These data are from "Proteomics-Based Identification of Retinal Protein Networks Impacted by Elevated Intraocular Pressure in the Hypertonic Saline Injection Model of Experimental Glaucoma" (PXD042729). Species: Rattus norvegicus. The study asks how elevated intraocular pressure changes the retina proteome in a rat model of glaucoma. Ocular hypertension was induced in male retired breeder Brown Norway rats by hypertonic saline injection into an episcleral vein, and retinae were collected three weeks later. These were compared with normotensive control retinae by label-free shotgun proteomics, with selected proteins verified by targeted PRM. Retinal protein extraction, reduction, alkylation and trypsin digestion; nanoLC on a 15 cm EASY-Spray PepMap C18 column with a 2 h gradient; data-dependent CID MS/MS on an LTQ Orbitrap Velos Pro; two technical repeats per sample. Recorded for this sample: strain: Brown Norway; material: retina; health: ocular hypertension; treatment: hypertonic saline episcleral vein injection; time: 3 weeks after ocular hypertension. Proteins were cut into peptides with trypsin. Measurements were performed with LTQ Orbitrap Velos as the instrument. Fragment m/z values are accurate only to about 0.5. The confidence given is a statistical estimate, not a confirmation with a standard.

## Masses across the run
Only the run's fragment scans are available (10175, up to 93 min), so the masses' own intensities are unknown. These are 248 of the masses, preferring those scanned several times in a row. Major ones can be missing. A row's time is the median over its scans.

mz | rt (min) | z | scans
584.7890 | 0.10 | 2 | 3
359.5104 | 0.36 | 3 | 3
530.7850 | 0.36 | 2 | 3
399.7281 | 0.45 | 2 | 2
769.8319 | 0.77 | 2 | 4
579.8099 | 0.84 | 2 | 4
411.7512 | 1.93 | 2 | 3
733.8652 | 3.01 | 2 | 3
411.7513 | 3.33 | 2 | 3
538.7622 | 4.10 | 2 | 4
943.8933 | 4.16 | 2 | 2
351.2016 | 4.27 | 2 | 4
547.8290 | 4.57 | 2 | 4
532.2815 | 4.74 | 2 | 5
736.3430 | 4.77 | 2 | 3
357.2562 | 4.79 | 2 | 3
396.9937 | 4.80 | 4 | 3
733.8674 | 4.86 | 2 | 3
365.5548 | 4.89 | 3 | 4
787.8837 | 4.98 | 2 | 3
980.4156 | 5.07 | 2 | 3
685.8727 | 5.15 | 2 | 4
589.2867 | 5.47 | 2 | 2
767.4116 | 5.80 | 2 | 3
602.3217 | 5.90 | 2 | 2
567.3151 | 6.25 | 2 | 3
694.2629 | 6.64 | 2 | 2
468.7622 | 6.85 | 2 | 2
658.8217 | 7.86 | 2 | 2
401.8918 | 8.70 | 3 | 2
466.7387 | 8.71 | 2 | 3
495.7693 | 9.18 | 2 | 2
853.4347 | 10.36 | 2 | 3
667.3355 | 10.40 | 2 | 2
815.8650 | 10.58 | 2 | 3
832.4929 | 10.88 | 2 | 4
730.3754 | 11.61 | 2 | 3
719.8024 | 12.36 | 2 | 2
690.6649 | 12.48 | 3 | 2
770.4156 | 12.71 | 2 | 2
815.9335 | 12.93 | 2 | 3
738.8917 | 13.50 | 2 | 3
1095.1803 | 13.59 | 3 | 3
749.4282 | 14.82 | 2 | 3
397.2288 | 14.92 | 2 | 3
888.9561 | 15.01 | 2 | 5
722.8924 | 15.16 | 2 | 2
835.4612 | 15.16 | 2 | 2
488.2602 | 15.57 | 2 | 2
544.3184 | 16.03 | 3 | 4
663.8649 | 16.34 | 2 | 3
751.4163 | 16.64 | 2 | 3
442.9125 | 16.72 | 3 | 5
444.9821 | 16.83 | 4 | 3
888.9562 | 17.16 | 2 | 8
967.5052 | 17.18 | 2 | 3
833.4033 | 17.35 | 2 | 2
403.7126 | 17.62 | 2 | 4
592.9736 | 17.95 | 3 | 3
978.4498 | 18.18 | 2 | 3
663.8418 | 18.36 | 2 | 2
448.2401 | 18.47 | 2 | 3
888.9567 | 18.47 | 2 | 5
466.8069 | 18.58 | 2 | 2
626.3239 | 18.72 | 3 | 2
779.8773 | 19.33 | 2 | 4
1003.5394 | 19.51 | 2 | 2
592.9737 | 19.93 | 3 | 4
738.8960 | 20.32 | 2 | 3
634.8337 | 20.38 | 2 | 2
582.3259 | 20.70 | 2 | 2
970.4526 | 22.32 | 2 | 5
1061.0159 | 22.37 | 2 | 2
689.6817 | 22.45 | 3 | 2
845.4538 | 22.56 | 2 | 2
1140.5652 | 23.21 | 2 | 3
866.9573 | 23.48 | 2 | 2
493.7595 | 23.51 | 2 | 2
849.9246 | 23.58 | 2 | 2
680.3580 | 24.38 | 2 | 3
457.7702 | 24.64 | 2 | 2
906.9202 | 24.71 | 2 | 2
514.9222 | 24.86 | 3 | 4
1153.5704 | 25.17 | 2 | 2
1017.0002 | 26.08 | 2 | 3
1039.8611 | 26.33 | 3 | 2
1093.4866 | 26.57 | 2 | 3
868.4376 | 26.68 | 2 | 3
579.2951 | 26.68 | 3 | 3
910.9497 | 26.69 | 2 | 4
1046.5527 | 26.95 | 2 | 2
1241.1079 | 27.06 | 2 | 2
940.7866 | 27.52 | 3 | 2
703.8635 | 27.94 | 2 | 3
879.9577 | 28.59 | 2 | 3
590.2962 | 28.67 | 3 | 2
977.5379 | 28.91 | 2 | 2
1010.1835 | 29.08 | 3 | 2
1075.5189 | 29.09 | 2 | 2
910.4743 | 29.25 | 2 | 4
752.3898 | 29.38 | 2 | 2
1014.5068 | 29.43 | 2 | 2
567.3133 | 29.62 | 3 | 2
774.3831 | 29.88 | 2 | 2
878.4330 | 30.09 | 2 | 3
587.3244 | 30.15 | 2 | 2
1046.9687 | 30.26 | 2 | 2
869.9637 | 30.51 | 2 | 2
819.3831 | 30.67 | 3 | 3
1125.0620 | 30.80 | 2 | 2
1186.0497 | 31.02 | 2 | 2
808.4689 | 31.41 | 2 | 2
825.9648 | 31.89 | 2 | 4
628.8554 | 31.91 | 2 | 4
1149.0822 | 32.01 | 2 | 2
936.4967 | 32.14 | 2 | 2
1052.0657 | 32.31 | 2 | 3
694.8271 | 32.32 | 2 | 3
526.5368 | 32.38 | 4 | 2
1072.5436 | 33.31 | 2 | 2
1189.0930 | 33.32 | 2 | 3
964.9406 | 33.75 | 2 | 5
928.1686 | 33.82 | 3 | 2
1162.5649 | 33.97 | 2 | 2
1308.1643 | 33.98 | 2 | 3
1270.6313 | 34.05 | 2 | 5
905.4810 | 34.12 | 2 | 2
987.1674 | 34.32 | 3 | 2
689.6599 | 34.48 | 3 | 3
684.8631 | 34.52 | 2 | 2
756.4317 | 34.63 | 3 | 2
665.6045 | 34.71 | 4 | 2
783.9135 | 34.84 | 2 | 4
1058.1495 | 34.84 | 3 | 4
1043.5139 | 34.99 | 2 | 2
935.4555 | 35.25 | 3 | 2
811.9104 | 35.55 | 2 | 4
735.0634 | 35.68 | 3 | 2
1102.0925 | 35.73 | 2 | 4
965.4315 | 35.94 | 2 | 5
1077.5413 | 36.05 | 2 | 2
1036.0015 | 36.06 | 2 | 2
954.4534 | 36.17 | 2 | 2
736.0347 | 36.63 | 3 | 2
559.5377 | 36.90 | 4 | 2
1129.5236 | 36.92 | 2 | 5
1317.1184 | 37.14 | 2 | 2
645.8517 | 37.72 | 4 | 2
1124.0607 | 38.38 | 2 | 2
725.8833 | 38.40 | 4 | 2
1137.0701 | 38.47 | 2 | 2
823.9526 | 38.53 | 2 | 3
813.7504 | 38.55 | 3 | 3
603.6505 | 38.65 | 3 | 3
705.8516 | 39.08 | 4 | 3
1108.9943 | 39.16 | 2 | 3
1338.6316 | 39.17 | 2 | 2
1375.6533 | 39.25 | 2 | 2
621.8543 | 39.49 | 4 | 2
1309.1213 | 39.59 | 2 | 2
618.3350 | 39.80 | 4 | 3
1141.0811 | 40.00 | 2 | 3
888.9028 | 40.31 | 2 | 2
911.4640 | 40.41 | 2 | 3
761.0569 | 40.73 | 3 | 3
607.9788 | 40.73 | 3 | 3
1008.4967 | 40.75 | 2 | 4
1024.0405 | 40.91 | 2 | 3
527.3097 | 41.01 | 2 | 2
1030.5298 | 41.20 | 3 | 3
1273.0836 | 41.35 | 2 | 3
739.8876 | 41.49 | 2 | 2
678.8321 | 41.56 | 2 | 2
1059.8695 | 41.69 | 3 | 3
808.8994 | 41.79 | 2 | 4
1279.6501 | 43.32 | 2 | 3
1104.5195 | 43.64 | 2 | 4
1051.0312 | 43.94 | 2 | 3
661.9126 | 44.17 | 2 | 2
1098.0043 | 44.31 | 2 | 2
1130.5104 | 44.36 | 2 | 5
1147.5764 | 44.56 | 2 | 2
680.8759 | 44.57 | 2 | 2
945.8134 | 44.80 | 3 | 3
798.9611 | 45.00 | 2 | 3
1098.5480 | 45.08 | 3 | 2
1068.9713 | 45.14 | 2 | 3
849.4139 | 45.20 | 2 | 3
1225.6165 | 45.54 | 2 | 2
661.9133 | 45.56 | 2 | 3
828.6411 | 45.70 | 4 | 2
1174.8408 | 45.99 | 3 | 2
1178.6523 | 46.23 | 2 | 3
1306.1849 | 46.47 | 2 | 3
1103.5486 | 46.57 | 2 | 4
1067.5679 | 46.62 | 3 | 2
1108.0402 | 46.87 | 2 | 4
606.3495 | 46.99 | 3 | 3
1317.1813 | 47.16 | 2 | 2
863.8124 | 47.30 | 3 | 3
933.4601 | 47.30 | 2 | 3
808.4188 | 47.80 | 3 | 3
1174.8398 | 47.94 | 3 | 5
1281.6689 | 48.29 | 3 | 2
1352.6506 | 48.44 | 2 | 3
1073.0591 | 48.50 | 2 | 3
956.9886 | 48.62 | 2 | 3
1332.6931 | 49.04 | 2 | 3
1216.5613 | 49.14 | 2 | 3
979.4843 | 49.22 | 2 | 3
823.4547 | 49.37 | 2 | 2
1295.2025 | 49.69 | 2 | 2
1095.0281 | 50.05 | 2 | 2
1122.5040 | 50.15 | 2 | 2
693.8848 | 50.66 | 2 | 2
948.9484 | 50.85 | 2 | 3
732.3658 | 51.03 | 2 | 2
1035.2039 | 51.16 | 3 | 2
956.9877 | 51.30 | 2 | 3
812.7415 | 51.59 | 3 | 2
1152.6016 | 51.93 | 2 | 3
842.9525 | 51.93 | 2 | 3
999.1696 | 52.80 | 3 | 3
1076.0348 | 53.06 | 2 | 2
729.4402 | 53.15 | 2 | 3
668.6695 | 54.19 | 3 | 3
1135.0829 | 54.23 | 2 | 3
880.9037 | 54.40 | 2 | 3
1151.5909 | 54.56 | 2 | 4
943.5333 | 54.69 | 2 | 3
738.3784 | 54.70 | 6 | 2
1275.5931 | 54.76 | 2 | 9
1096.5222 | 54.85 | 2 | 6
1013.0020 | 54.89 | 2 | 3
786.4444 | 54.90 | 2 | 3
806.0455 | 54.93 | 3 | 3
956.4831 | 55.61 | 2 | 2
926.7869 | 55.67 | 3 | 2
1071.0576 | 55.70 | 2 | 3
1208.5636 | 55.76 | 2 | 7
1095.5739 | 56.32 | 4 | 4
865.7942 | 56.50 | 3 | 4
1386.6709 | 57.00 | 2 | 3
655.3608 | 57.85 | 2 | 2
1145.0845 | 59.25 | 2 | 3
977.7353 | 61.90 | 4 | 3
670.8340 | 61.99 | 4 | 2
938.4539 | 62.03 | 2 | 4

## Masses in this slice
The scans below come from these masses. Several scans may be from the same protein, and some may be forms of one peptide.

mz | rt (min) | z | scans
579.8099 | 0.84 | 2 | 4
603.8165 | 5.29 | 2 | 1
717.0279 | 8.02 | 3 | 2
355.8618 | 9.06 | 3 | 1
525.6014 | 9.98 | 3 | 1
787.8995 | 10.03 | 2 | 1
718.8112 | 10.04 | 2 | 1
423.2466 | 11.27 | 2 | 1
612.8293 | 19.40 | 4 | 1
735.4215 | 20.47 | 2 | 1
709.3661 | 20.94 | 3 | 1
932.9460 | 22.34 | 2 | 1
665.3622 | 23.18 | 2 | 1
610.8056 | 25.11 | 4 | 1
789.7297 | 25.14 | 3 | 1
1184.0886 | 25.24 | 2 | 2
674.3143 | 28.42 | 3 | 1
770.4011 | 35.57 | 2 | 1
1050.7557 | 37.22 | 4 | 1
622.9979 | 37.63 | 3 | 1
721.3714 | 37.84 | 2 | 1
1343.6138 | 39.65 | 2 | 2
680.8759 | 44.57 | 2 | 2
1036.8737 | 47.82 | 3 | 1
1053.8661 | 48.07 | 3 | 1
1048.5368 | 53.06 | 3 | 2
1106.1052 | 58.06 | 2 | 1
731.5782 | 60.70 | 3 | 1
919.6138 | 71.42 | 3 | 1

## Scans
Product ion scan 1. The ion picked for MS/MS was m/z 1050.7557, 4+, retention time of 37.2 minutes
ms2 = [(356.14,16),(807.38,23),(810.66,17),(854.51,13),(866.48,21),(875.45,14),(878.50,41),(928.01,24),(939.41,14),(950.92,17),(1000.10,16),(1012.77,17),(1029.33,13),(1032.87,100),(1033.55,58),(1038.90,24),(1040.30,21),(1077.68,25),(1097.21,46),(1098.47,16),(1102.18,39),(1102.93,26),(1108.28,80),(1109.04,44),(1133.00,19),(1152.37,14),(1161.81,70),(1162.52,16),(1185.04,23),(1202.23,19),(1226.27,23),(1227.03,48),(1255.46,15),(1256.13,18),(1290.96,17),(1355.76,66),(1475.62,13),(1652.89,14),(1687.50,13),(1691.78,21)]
Top candidate: STVFKTTIPEEEEEEEEEPIGVAIEEERFHQQGTPR 0.90
Assignments: y(10) 1255.46, y(19)++ 1097.21, y(20)++ 1161.81, y(21)++ 1226.27, y(22)++ 1290.96, y(28)+++ 1108.28, y(32)+++ 1256.13, b(8) 878.50, b(15)++ 875.45, b(28)+++ 1077.68, y(3)-NH3 356.14, y(28)-H2O++ 1652.89, y(18)++ or y(26)+++ 1032.87, y(25)-NH3++ or y(25)-H2O++ 1475.62

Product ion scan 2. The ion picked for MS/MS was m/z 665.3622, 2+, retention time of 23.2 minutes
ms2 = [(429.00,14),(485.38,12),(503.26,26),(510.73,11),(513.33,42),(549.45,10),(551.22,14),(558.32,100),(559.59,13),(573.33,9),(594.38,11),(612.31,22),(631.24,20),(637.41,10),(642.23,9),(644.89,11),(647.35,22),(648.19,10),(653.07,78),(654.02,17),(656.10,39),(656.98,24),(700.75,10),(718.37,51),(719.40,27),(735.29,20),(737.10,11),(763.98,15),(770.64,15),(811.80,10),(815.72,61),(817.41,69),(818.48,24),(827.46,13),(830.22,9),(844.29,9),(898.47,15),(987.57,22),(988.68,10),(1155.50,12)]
Top candidate: TLQGIVSQAQER 0.99
Assignments: y(4) 503.26, y(5) 631.24, y(6) 718.37, y(7) 817.41, y(9) 987.57, y(10)++ 558.32, b(5) 513.33, b(6) 612.31, b(8) 827.46, b(9) 898.47, b(11) 1155.50, b(6)-H2O 594.38, prec-H2O++ 656.10, y(6) M+1 719.40, y(7) M+1 818.48, y(9) M+1 988.68

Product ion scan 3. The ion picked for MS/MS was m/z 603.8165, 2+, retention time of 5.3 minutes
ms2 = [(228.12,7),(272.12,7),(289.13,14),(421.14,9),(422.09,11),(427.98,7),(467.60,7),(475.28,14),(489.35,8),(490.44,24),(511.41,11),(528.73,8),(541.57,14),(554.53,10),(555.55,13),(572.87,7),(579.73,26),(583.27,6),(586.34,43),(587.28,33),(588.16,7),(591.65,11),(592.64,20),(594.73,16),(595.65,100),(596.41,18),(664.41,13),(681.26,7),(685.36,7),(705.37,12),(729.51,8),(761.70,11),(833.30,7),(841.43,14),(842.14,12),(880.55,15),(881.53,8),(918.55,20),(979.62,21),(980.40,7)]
Top candidate: VQVNYKGENR 0.99
Assignments: y(2) 289.13, y(4) 475.28, y(7) 880.55, y(8) 979.62, y(8)++ 490.44, y(9)++ 554.53, b(2) 228.12, b(8) 918.55, y(2)-NH3 272.12, b(5)-H2O or y(5)-NH3 586.34, prec-H2O++ 594.73, y(7) M+1 881.53

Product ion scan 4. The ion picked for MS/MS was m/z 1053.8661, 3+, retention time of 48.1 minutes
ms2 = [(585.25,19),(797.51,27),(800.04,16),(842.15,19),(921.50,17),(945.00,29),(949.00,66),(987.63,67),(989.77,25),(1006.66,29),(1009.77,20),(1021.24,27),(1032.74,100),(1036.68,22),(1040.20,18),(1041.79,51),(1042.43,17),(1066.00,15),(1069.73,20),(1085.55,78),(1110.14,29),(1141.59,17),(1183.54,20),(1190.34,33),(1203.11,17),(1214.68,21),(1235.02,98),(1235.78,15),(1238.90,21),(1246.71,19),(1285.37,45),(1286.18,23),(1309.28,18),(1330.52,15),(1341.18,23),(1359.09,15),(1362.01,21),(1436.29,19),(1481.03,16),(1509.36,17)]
Top candidate: VTN(+0.98)GAFTGEISPGM(+15.99)IKDLGATWVVLGHSER 0.45 / anything else 0.55
Assignments: y(5) 585.25, y(7) 797.51, y(10) 1183.54, y(19)++ 1041.79, y(20)++ 1085.55, y(21)++ 1141.59, y(23)++ 1235.02, y(24)++ 1285.37, y(25)++ 1359.09, y(27)+++ 949.00, y(28)+++ 987.63, y(29)+++ 1021.24, y(19)-H2O++ 1032.74, b(13)-H2O 1214.68

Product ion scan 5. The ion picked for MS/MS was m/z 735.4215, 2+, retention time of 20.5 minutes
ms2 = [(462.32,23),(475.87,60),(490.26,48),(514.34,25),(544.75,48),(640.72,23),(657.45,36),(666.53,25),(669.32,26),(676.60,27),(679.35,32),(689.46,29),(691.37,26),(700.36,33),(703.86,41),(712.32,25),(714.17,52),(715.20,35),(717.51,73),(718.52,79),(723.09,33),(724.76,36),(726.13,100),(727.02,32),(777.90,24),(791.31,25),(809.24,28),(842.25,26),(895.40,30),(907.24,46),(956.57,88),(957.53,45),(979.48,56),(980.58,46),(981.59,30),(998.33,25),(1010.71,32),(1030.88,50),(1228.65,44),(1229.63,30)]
Top candidate: IKSANPGISIGDVAK 0.90
Assignments: y(7) 689.46, y(10) 956.57, y(13) 1228.65, b(5) 514.34, prec-H2O++ 726.13, y(10) M+1 957.53, y(13) M+1 1229.63

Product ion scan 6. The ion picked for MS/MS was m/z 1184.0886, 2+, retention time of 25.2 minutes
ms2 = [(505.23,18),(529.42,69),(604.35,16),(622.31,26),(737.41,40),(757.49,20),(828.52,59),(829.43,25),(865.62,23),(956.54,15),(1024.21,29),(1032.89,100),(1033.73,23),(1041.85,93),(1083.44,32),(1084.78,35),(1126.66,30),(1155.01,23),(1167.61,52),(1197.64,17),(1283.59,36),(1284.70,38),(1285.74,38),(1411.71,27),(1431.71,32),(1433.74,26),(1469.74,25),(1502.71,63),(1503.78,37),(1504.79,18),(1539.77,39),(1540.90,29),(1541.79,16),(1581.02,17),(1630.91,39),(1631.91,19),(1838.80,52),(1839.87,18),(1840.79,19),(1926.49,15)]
Top candidate: LGDQHADKAFSIQGAPSDSGPLR 0.99
Assignments: y(5) 529.42, y(8) 828.52, y(10) 956.54, y(11) 1084.78, y(12) 1197.64, y(13) 1284.70, y(14) 1431.71, y(15) 1502.71, y(16) 1630.91, y(20)++ 1041.85, b(6) 622.31, b(7) 737.41, b(8) 865.62, b(10) 1083.44, b(12) 1283.59, b(13) 1411.71, b(15) 1539.77, b(18) 1838.80, b(6)-H2O 604.35, y(8) M+1 829.43, y(13) M+1 1285.74, y(15) M+1 1503.78, b(15) M+1 1540.90, y(16) M+1 1631.91, b(18) M+1 1839.87

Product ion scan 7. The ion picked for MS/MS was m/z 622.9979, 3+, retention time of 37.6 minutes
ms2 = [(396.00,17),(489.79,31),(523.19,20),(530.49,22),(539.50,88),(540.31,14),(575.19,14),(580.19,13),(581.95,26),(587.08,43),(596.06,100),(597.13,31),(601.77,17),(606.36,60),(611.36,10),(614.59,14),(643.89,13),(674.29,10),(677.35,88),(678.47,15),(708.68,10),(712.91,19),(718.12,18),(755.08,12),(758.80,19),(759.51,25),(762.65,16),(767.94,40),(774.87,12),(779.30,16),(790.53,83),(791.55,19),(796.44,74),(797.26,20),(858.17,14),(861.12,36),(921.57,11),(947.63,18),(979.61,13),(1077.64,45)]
Top candidate: VNHALSEGLGVIAC(+57.02)IGEK 0.99
Assignments: y(5) 606.36, y(6) 677.35, y(7) 790.53, b(9) 921.57, b(10)++ 489.79, b(11) 1077.64, b(11)++ 539.50, b(12)++ 596.06, b(15)++ 767.94, b(16)++ 796.44, b(17)++ 861.12, y(12)-H2O++ 614.59, b(12)-H2O++ 587.08, y(7)++ or b(8)-H2O++ 396.00, y(10)++ or b(11)-H2O++ 530.49, y(6) M+1 678.47, y(7) M+1 791.55

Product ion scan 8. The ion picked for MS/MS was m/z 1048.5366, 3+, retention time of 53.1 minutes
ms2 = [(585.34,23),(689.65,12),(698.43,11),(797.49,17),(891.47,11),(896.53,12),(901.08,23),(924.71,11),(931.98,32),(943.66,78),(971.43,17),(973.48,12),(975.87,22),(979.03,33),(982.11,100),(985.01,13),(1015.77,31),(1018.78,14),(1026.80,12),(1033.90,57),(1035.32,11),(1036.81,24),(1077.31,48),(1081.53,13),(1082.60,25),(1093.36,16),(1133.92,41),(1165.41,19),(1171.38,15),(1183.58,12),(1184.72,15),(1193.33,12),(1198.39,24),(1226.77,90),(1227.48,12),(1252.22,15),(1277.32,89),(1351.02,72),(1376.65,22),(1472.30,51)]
Top candidate: VTN(+0.98)GAFTGEISPGMIKDLGATWVVLGHSER 0.90
Assignments: y(5) 585.34, y(6) 698.43, y(7) 797.49, y(8) 896.53, y(9) 1082.60, y(10) 1183.58, y(16)++ 891.47, y(18)++ 985.01, y(19)++ 1033.90, y(19)+++ 689.65, y(20)++ 1077.31, y(21)++ 1133.92, y(22)++ 1198.39, y(23)++ 1226.77, y(24)++ 1277.32, y(25)++ 1351.02, y(25)+++ 901.08, y(26)+++ 924.71, y(27)+++ 943.66, y(28)++ 1472.30, y(28)+++ 982.11, y(29)+++ 1015.77, b(10)-H2O 973.48

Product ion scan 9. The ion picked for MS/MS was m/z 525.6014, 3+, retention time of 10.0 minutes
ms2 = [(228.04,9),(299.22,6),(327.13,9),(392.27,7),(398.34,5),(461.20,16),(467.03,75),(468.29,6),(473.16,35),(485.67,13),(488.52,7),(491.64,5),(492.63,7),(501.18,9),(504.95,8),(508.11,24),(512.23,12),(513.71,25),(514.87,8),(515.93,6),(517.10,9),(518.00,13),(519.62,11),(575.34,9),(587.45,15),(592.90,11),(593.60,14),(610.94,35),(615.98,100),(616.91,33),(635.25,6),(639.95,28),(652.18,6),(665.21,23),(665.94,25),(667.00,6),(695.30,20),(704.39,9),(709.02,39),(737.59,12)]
Top candidate: TGSVGQNRAEASLER 0.99
Assignments: y(5) 575.34, y(6) 704.39, y(10)++ 587.45, y(11)++ 615.98, y(12)++ 665.21, y(13)++ 709.02, y(13)+++ 473.16, y(14)++ 737.59, b(10)++ 501.18, b(3)-H2O 228.04, b(4)-H2O 327.13, b(6)-H2O 512.23, prec-H2O+++ 519.62

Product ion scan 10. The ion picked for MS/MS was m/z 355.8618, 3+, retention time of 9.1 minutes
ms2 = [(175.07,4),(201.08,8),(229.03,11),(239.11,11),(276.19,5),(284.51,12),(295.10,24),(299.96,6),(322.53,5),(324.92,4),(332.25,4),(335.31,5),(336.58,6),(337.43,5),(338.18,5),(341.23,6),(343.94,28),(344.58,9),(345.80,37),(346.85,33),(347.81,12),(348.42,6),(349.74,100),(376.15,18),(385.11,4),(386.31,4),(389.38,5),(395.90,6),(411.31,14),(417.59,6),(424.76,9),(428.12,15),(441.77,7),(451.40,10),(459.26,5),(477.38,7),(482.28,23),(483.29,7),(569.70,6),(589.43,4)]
Top candidate: FKAELTNSR 0.99
Assignments: y(1) 175.07, y(3) 376.15, y(7)++ 395.90, b(2) 276.19, b(5) 589.43, b(5)++ 295.10, b(6)++ 345.80, y(4)++ or b(4)++ 239.11, prec-H2O+++ 349.74

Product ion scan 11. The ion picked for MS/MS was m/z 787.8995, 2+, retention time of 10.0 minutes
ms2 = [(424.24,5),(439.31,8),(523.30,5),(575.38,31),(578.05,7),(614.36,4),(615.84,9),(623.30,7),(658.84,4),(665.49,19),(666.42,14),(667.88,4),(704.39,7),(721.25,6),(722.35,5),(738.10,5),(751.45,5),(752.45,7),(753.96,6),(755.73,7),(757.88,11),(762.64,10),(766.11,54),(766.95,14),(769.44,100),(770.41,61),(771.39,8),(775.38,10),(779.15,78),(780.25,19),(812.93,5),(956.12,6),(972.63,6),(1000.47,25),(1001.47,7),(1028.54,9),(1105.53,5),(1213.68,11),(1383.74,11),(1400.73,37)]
Same neutral mass as scan 9, at another charge and at about the same time. The peaks in common include that scan's y(5), y(6), y(11)++ and y(12)++.
Top candidate: TGSVGQNRAEASLER 0.99
Assignments: y(5) 575.38, y(6) 704.39, y(7) 775.38, y(9)++ 523.30, y(11)++ 615.84, y(12)++ 665.49, b(10) 1000.47, b(14) 1400.73, y(9)-NH3 1028.54, y(11)-NH3 1213.68, b(14)-NH3 1383.74, prec-H2O++ 779.15, b(10) M+1 1001.47

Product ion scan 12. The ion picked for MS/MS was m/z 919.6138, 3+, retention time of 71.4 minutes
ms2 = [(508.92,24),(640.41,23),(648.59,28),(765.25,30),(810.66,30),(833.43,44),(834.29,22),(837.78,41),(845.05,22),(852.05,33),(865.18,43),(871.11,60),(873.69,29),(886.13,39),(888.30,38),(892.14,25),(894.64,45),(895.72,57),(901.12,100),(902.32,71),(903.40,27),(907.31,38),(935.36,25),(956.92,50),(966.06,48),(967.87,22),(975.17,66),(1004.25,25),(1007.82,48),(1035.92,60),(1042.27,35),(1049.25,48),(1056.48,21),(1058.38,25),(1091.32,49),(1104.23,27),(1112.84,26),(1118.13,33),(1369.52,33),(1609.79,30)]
Top candidate: no peptide assigned

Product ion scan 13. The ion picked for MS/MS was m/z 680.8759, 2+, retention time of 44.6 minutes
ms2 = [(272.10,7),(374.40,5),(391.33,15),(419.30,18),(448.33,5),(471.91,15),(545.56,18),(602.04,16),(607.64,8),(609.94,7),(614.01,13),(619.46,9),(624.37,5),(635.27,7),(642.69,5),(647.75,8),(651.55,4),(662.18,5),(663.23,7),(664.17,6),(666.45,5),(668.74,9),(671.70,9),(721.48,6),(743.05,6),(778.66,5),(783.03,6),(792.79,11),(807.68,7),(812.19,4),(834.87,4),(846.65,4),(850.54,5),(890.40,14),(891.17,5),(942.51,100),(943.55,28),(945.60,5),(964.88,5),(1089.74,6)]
Top candidate: SALFPAVNIC(+57.02)LR 0.90
Assignments: y(3) 448.33, y(8) 942.51, y(8)++ 471.91, y(9) 1089.74, y(9)++ 545.56, y(10)++ 602.04, b(3) 272.10, b(4) 419.30, a(4) 391.33, prec-H2O++ 671.70, y(8) M+1 943.55

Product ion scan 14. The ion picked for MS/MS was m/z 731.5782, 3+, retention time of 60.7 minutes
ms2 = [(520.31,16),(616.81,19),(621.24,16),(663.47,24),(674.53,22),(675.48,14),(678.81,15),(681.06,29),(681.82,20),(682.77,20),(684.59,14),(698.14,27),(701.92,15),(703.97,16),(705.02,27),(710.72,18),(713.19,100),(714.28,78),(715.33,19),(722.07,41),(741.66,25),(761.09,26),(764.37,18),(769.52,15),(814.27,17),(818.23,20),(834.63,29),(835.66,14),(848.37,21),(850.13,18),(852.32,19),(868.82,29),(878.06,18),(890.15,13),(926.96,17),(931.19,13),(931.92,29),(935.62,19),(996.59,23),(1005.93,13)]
Top candidate: none found

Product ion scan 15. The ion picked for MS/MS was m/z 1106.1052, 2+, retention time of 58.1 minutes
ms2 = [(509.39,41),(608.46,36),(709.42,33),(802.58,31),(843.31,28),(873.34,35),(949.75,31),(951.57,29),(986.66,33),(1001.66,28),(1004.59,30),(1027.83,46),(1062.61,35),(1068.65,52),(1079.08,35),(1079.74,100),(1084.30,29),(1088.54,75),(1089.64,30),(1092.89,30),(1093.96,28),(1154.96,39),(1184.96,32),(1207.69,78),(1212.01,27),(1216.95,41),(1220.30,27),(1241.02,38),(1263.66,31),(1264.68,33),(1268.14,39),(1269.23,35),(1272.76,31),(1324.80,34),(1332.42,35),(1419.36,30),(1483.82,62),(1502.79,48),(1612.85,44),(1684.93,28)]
Top candidate: ALEATIEYIKQELTVFQSK 0.99
Assignments: y(4) 509.39, y(5) 608.46, y(6) 709.42, y(8) 951.57, y(9) 1079.74, y(10) 1207.69, y(12) 1483.82, y(13) 1612.85, y(16)++ 949.75, b(9) 1004.59, b(13) 1502.79, b(14)++ 802.58, b(15)-H2O 1684.93

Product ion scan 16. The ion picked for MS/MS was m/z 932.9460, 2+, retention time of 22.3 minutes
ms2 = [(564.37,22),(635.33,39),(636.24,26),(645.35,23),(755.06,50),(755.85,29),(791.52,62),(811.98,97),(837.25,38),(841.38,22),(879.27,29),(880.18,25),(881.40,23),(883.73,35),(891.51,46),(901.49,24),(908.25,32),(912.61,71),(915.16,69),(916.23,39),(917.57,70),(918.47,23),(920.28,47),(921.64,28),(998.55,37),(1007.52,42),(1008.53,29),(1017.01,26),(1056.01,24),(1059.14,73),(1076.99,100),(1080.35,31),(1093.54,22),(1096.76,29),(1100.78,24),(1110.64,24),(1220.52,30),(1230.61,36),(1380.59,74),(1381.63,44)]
Top candidate: GWLKC(+57.02)NVSEGVAQC(+57.02)TR 0.99
Assignments: y(4) 564.37, y(5) 635.33, y(7) 791.52, y(8) 920.28, y(9) 1007.52, y(11) 1220.52, y(12) 1380.59, y(13)++ 755.06, b(5) 645.35, b(11) 1230.61, b(7)-NH3 841.38, y(9) M+1 1008.53, y(12) M+1 1381.63

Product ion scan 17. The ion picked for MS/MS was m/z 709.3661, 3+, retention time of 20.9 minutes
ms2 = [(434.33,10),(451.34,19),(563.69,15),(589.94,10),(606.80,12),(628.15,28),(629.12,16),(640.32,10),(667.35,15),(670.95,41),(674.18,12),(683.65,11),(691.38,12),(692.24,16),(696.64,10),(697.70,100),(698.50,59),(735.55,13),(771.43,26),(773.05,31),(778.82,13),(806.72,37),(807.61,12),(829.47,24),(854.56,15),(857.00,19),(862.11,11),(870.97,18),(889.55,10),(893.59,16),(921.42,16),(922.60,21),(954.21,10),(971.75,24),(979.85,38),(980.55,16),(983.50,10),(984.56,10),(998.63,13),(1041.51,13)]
Top candidate: QGVTEAAEKTKEGVMYVGTK 0.99
Assignments: y(8) 854.56, y(9) 983.50, y(11)++ 606.80, y(12)++ 670.95, y(13)++ 735.55, y(15)++ 806.72, y(16)++ 870.97, y(17)++ 921.42, b(7)-NH3 640.32, b(16)++ or y(16)-H2O++ 862.11

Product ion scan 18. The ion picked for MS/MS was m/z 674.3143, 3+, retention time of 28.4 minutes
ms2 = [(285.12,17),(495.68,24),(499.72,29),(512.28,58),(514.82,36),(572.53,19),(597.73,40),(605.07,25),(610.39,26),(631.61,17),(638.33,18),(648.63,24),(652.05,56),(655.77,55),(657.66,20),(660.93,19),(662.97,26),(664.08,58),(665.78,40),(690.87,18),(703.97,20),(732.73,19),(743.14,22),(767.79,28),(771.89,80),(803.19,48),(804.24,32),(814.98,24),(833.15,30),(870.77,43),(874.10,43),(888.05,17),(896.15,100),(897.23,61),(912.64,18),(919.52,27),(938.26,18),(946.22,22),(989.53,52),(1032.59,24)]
Top candidate: MVGEKC(+57.02)DVLWEDFHQK 0.90
Assignments: y(7) 989.53, y(12)++ 803.19, y(14)++ 896.15, y(14)+++ 597.73, b(8) 919.52, b(9) 1032.59, b(14)++ 874.10, b(15)++ 938.26

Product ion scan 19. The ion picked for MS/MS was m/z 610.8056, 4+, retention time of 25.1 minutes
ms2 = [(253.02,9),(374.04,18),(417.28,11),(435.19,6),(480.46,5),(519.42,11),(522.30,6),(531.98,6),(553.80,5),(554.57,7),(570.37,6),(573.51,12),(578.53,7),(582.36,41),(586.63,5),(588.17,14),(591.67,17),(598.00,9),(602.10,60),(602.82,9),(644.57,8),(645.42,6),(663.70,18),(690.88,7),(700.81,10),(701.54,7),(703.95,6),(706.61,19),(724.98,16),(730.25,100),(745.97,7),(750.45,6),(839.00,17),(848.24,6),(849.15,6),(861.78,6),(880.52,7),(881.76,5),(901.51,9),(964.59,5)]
Top candidate: DHAESKGPESDLLSLDSNKIER 0.99
Assignments: y(3) 417.28, y(6)++ 374.04, y(16)+++ 591.67, y(19)+++ 706.61, y(20)+++ 730.25, b(2) 253.02, b(10)++ 519.42, b(16)-H2O++ 839.00, b(7) or b(14)-H2O++ 724.98

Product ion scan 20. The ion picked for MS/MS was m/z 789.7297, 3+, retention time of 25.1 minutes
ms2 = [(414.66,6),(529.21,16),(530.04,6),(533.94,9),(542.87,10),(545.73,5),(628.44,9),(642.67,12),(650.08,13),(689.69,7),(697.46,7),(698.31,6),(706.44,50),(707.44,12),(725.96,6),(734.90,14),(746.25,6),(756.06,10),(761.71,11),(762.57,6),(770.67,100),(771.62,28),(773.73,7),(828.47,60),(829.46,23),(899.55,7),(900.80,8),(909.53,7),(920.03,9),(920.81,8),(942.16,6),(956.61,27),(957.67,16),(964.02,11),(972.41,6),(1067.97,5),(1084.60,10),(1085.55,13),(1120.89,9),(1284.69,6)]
The same neutral mass as scan 6, at another charge and at about the same time. The peaks in common include scan 6's y(5), y(8), y(10), y(11) and y(13).
Top candidate: LGDQHADKAFSIQGAPSDSGPLR 0.90
Assignments: y(5) 529.21, y(8) 828.47, y(8)++ 414.66, y(9) 899.55, y(10) 956.61, y(11) 1084.60, y(11)++ 542.87, y(13) 1284.69, b(13)++ 706.44, b(14)++ 734.90, b(15)++ 770.67, b(18)++ 920.03, b(13)-H2O++ 697.46, b(15)-H2O++ 761.71, y(5) M+1 530.04, y(8) M+1 829.46, y(10) M+1 957.67

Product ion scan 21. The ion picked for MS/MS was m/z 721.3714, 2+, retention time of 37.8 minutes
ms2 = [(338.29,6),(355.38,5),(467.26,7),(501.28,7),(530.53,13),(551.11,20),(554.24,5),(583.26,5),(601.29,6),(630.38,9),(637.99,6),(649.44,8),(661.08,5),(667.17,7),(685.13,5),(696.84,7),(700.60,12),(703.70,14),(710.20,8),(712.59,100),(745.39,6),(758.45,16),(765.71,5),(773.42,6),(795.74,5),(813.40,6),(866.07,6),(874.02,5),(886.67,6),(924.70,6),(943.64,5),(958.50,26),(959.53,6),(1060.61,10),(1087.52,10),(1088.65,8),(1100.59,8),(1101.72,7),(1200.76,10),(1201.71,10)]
Top candidate: QILESLQEYYR 0.99
Assignments: y(3) 501.28, y(4) 630.38, y(5) 758.45, y(7) 958.50, y(8) 1087.52, y(9) 1200.76, b(3) 355.38, b(4)-NH3 467.26, b(5)-NH3 554.24, prec-H2O++ 712.59, y(7) M+1 959.53, y(8) M+1 1088.65

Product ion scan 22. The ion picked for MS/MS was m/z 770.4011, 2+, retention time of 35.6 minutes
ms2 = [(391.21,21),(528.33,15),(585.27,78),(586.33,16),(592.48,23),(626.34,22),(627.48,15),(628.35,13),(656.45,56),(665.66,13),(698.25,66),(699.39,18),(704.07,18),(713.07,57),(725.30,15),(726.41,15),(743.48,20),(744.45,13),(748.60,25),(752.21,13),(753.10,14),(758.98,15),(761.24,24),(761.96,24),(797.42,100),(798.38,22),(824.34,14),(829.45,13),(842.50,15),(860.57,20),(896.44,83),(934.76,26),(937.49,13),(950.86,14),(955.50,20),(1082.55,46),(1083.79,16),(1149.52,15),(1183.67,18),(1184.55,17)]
Compared with scan 8, this peptide measures about 1603.80 Da lighter. The peaks in common include that scan's y(5), y(6), y(7), y(8), y(9) and y(10).
Top candidate: DLGATWVVLGHSER 0.99
Assignments: y(3) 391.21, y(4) 528.33, y(5) 585.27, y(6) 698.25, y(7) 797.42, y(8) 896.44, y(9) 1082.55, y(10) 1183.67, y(10)++ 592.48, y(12)++ 656.45, y(13)++ 713.07, b(7) 743.48, b(8) 842.50, b(9) 955.50, b(11) 1149.52, b(6)-H2O 626.34, b(7)-H2O 725.30, b(8)-H2O 824.34, b(9)-H2O 937.49, y(5) M+1 586.33, y(6) M+1 699.39, y(7) M+1 798.38, y(10) M+1 1184.55

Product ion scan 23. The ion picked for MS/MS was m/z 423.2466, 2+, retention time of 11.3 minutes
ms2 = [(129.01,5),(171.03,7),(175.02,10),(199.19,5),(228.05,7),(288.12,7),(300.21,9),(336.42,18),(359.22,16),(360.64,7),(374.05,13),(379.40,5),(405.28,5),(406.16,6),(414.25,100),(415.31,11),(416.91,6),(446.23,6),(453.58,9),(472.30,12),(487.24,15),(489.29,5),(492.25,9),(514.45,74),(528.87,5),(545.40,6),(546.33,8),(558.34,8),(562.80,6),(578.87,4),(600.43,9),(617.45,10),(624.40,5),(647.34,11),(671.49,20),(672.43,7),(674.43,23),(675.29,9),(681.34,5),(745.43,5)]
Top candidate: SSAQIALR 0.99
Assignments: y(2) 288.12, y(3) 359.22, y(4) 472.30, y(5) 600.43, y(6)++ 336.42, b(4) 374.05, b(5) 487.24, b(6) 558.34, b(3)-H2O 228.05, b(2) or y(1) 175.02, y(6) or b(7) 671.49, prec-H2O++ 414.25

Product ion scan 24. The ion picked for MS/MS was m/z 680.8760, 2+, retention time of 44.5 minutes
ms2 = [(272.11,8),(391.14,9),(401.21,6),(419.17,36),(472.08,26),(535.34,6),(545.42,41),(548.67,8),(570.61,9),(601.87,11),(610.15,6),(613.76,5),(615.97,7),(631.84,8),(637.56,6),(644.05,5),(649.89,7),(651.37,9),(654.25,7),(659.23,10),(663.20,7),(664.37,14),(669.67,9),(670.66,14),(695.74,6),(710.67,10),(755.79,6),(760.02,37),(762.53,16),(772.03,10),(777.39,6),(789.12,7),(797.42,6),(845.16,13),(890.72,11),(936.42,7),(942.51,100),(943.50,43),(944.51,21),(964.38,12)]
The same precursor as scan 13 and at about the same time. The peaks in common include that scan's b(3), b(4), y(8), y(8)++, y(9)++ and y(10)++.
Top candidate: SALFPAVNIC(+57.02)LR 0.90
Assignments: y(8) 942.51, y(8)++ 472.08, y(9)++ 545.42, y(10)++ 601.87, y(11)++ 637.56, b(3) 272.11, b(4) 419.17, b(4)-H2O 401.21, a(4) 391.14, y(8) M+1 943.50

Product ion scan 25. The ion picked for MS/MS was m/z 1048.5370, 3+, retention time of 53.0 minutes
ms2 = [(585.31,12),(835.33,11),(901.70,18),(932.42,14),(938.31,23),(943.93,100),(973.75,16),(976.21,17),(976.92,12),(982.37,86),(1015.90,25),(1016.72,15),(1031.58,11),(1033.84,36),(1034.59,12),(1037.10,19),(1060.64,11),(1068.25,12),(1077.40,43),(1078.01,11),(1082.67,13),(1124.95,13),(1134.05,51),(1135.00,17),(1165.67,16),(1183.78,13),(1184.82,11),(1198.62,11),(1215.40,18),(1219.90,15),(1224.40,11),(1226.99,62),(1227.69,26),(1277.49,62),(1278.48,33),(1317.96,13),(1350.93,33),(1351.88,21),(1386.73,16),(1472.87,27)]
Top candidate: VTN(+0.98)GAFTGEISPGMIKDLGATWVVLGHSER 0.35 / anything else 0.65
Assignments: y(5) 585.31, y(9) 1082.67, y(10) 1183.78, y(19)++ 1033.84, y(20)++ 1077.40, y(21)++ 1134.05, y(22)++ 1198.62, y(23)++ 1226.99, y(24)++ 1277.49, y(25)++ 1350.93, y(27)+++ 943.93, y(29)+++ 1015.90, b(21)++ 1031.58, y(20)-H2O++ 1068.25, b(11)-H2O 1060.64, y(10) M+1 1184.82

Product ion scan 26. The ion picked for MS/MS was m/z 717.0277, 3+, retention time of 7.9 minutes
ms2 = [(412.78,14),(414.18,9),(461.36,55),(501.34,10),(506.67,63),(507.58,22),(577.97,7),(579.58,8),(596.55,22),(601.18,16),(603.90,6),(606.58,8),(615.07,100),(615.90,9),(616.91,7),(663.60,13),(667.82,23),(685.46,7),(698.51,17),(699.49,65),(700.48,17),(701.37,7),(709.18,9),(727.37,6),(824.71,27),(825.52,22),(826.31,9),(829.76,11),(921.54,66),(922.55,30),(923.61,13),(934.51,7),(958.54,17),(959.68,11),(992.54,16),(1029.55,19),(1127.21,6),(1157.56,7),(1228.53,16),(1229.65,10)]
Top candidate: SRAEQEQEAKAPPPEPGATR 0.90
Assignments: y(5) 501.34, y(7) 727.37, y(8)++ 412.78, y(9) 921.54, y(9)++ 461.36, y(10) 992.54, y(12)++ 596.55, b(8) 958.54, b(9) 1029.55, b(10) 1157.56, b(10)++ 579.58, b(11) 1228.53, b(11)++ 615.07, b(12)++ 663.60, y(9) M+1 922.55, b(8) M+1 959.68, b(11) M+1 1229.65

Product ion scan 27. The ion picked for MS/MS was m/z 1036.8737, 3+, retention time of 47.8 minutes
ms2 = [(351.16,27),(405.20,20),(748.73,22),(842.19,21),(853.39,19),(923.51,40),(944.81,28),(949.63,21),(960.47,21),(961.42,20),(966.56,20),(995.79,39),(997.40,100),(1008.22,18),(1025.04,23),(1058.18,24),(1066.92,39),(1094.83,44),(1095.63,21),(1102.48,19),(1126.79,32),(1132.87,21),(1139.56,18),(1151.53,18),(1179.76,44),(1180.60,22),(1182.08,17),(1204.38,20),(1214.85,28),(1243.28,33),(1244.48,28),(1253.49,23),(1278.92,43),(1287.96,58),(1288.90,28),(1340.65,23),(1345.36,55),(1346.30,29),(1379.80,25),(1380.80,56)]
Top candidate: VNHALSEGLGVIAC(+57.02)IGEKLDEREAGITEK 0.90
Assignments: y(20)++ 1094.83, y(21)++ 1151.53, y(22)++ 1179.76, y(24)++ 1287.96, y(26)++ 1379.80, b(3) 351.16, b(22)++ 1182.08, b(4)-NH3 or b(8)++ 405.20, b(10)-H2O or y(17)++ 960.47

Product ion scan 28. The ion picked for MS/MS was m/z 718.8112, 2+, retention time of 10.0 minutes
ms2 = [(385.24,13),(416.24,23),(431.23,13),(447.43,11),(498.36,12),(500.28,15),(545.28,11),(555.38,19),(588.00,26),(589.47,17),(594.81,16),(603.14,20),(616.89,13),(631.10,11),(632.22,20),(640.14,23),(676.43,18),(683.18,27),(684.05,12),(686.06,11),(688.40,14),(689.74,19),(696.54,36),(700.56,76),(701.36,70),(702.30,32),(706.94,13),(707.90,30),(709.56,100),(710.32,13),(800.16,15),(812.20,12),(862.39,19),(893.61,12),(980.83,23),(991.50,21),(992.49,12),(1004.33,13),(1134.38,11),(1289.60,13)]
Top candidate: ASGTEEDDSELQR 0.99
Assignments: y(3) 416.24, y(4) 545.28, y(5) 632.22, y(7) 862.39, y(8) 991.50, b(11) 1134.38, prec-H2O++ 709.56, y(8) M+1 992.49

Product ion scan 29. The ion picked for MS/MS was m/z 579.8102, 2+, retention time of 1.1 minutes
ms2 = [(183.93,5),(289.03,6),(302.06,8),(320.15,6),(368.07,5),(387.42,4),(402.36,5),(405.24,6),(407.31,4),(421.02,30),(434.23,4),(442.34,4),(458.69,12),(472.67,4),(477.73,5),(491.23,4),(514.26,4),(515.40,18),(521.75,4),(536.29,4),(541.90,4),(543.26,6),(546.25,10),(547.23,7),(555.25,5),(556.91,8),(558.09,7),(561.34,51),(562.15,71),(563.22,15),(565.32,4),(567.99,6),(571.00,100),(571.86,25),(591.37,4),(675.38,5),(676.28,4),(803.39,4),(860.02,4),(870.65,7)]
Top candidate: unassigned

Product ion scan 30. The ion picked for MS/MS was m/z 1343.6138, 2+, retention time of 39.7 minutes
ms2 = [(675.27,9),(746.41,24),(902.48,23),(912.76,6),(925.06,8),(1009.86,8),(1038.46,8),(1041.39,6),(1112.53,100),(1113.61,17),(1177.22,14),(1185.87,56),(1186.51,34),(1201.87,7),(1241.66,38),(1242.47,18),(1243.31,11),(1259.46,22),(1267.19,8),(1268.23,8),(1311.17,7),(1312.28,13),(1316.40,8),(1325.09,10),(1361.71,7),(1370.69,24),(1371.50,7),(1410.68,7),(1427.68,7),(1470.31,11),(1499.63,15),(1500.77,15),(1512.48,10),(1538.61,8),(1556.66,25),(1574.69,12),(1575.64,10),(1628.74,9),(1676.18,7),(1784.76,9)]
Top candidate: TTIPEEEEEEEEEPIGVAIEEER 0.90
Assignments: y(5) 675.27, y(6) 746.41, y(8) 902.48, y(10) 1112.53, y(11) 1241.66, y(12) 1370.69, y(13) 1499.63, y(14) 1628.74, y(20)++ 1185.87, b(11) 1316.40, b(13) 1574.69, b(15) 1784.76, y(20)-H2O++ 1177.22, b(9)-NH3 1041.39, b(12)-H2O 1427.68, b(13)-H2O 1556.66, y(10) M+1 1113.61, y(11) M+1 1242.47, y(12) M+1 1371.50, y(13) M+1 1500.77, b(13) M+1 1575.64

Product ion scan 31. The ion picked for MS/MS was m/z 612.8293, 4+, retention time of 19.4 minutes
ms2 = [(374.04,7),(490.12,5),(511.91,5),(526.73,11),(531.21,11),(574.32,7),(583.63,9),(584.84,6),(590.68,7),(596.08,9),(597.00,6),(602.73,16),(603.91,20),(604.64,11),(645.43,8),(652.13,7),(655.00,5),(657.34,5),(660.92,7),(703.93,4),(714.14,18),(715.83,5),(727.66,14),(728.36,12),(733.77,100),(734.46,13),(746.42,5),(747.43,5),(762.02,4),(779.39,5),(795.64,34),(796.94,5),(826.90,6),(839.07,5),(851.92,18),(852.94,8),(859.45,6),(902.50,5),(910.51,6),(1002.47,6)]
Top candidate: IHHGAIEDKQPEAYLTAADLKK 0.90
Assignments: y(5) 574.32, y(6) 645.43, y(7) 746.42, y(8) 859.45, y(9)++ 511.91, y(16)++ 910.51, y(18)++ 1002.47, y(20)+++ 733.77, b(13)++ 714.14, b(14)++ 795.64, b(15)++ 851.92, b(16)++ 902.50, y(7)-H2O 728.36

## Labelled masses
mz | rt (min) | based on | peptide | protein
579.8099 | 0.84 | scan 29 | unknown | -
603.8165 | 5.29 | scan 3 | VQVNYKGENR | Hspa1b
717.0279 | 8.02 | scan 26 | SRAEQEQEAKAPPPEPGATR | Ranbp3
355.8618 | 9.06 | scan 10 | FKAELTNSR | Impg1
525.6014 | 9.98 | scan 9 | TGSVGQNRAEASLER | Sae1
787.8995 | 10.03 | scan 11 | TGSVGQNRAEASLER | Sae1
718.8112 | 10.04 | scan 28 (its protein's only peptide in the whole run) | ASGTEEDDSELQR | Ncbp3 (rests on one peptide)
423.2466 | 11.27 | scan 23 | SSAQIALR | Akr1c19
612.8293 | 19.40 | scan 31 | IHHGAIEDKQPEAYLTAADLKK | Impg1
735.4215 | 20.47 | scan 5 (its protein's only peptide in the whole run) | IKSANPGISIGDVAK | Hmgb3 (rests on one peptide)
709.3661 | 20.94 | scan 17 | QGVTEAAEKTKEGVMYVGTK | Sncg
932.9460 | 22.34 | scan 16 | GWLKC(+57.02)NVSEGVAQC(+57.02)TR | Tpi1
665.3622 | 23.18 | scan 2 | TLQGIVSQAQER | Rabep2
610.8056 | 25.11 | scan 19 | DHAESKGPESDLLSLDSNKIER | Impg1
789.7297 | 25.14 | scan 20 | LGDQHADKAFSIQGAPSDSGPLR | Amph
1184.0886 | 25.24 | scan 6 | LGDQHADKAFSIQGAPSDSGPLR | Amph
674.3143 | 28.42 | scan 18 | MVGEKC(+57.02)DVLWEDFHQK | Amph
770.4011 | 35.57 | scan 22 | DLGATWVVLGHSER | Tpi1
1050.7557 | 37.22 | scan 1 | STVFKTTIPEEEEEEEEEPIGVAIEEERFHQQGTPR | a variant or close relative of Lmnb1
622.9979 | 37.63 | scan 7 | VNHALSEGLGVIAC(+57.02)IGEK | Tpi1
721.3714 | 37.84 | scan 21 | QILESLQEYYR | Impg1
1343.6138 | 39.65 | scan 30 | TTIPEEEEEEEEEPIGVAIEEER | a variant or close relative of Lmnb1
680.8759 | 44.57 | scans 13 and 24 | SALFPAVNIC(+57.02)LR | a variant or close relative of Impg1
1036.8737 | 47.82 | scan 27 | VNHALSEGLGVIAC(+57.02)IGEKLDEREAGITEK | Tpi1
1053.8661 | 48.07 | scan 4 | VTN(+0.98)GAFTGEISPGM(+15.99)IKDLGATWVVLGHSER (only a guess) | Tpi1, if the peptide is right
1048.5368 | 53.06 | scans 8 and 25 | VTN(+0.98)GAFTGEISPGMIKDLGATWVVLGHSER | Tpi1
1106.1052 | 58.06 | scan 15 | ALEATIEYIKQELTVFQSK | Tln2
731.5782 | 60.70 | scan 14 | unknown | -
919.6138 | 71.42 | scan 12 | unknown | -

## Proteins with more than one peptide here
- Scans 1 and 30: 2 peptides of Lamin-B1 (Lmnb1, P70615) or of its close relatives.
- Scans 6, 18 and 20: 2 peptides of Amphiphysin (Amph, O08838). These scans cover residues 97-112 and 234-256 of its 683 residues.
- Scans 7, 8, 16, 22 and 27: 5 peptides of Triosephosphate isomerase (Tpi1, P48500). These scans cover residues 70-99, 114-142 and 191-206 of its 249 residues. Scans 4 and 25 may belong here too.
- Scans 10, 13, 19, 21, 24 and 31: 5 peptides of Interphotoreceptor matrix proteoglycan 1 (Impg1, Q9ET62) or of its close relatives.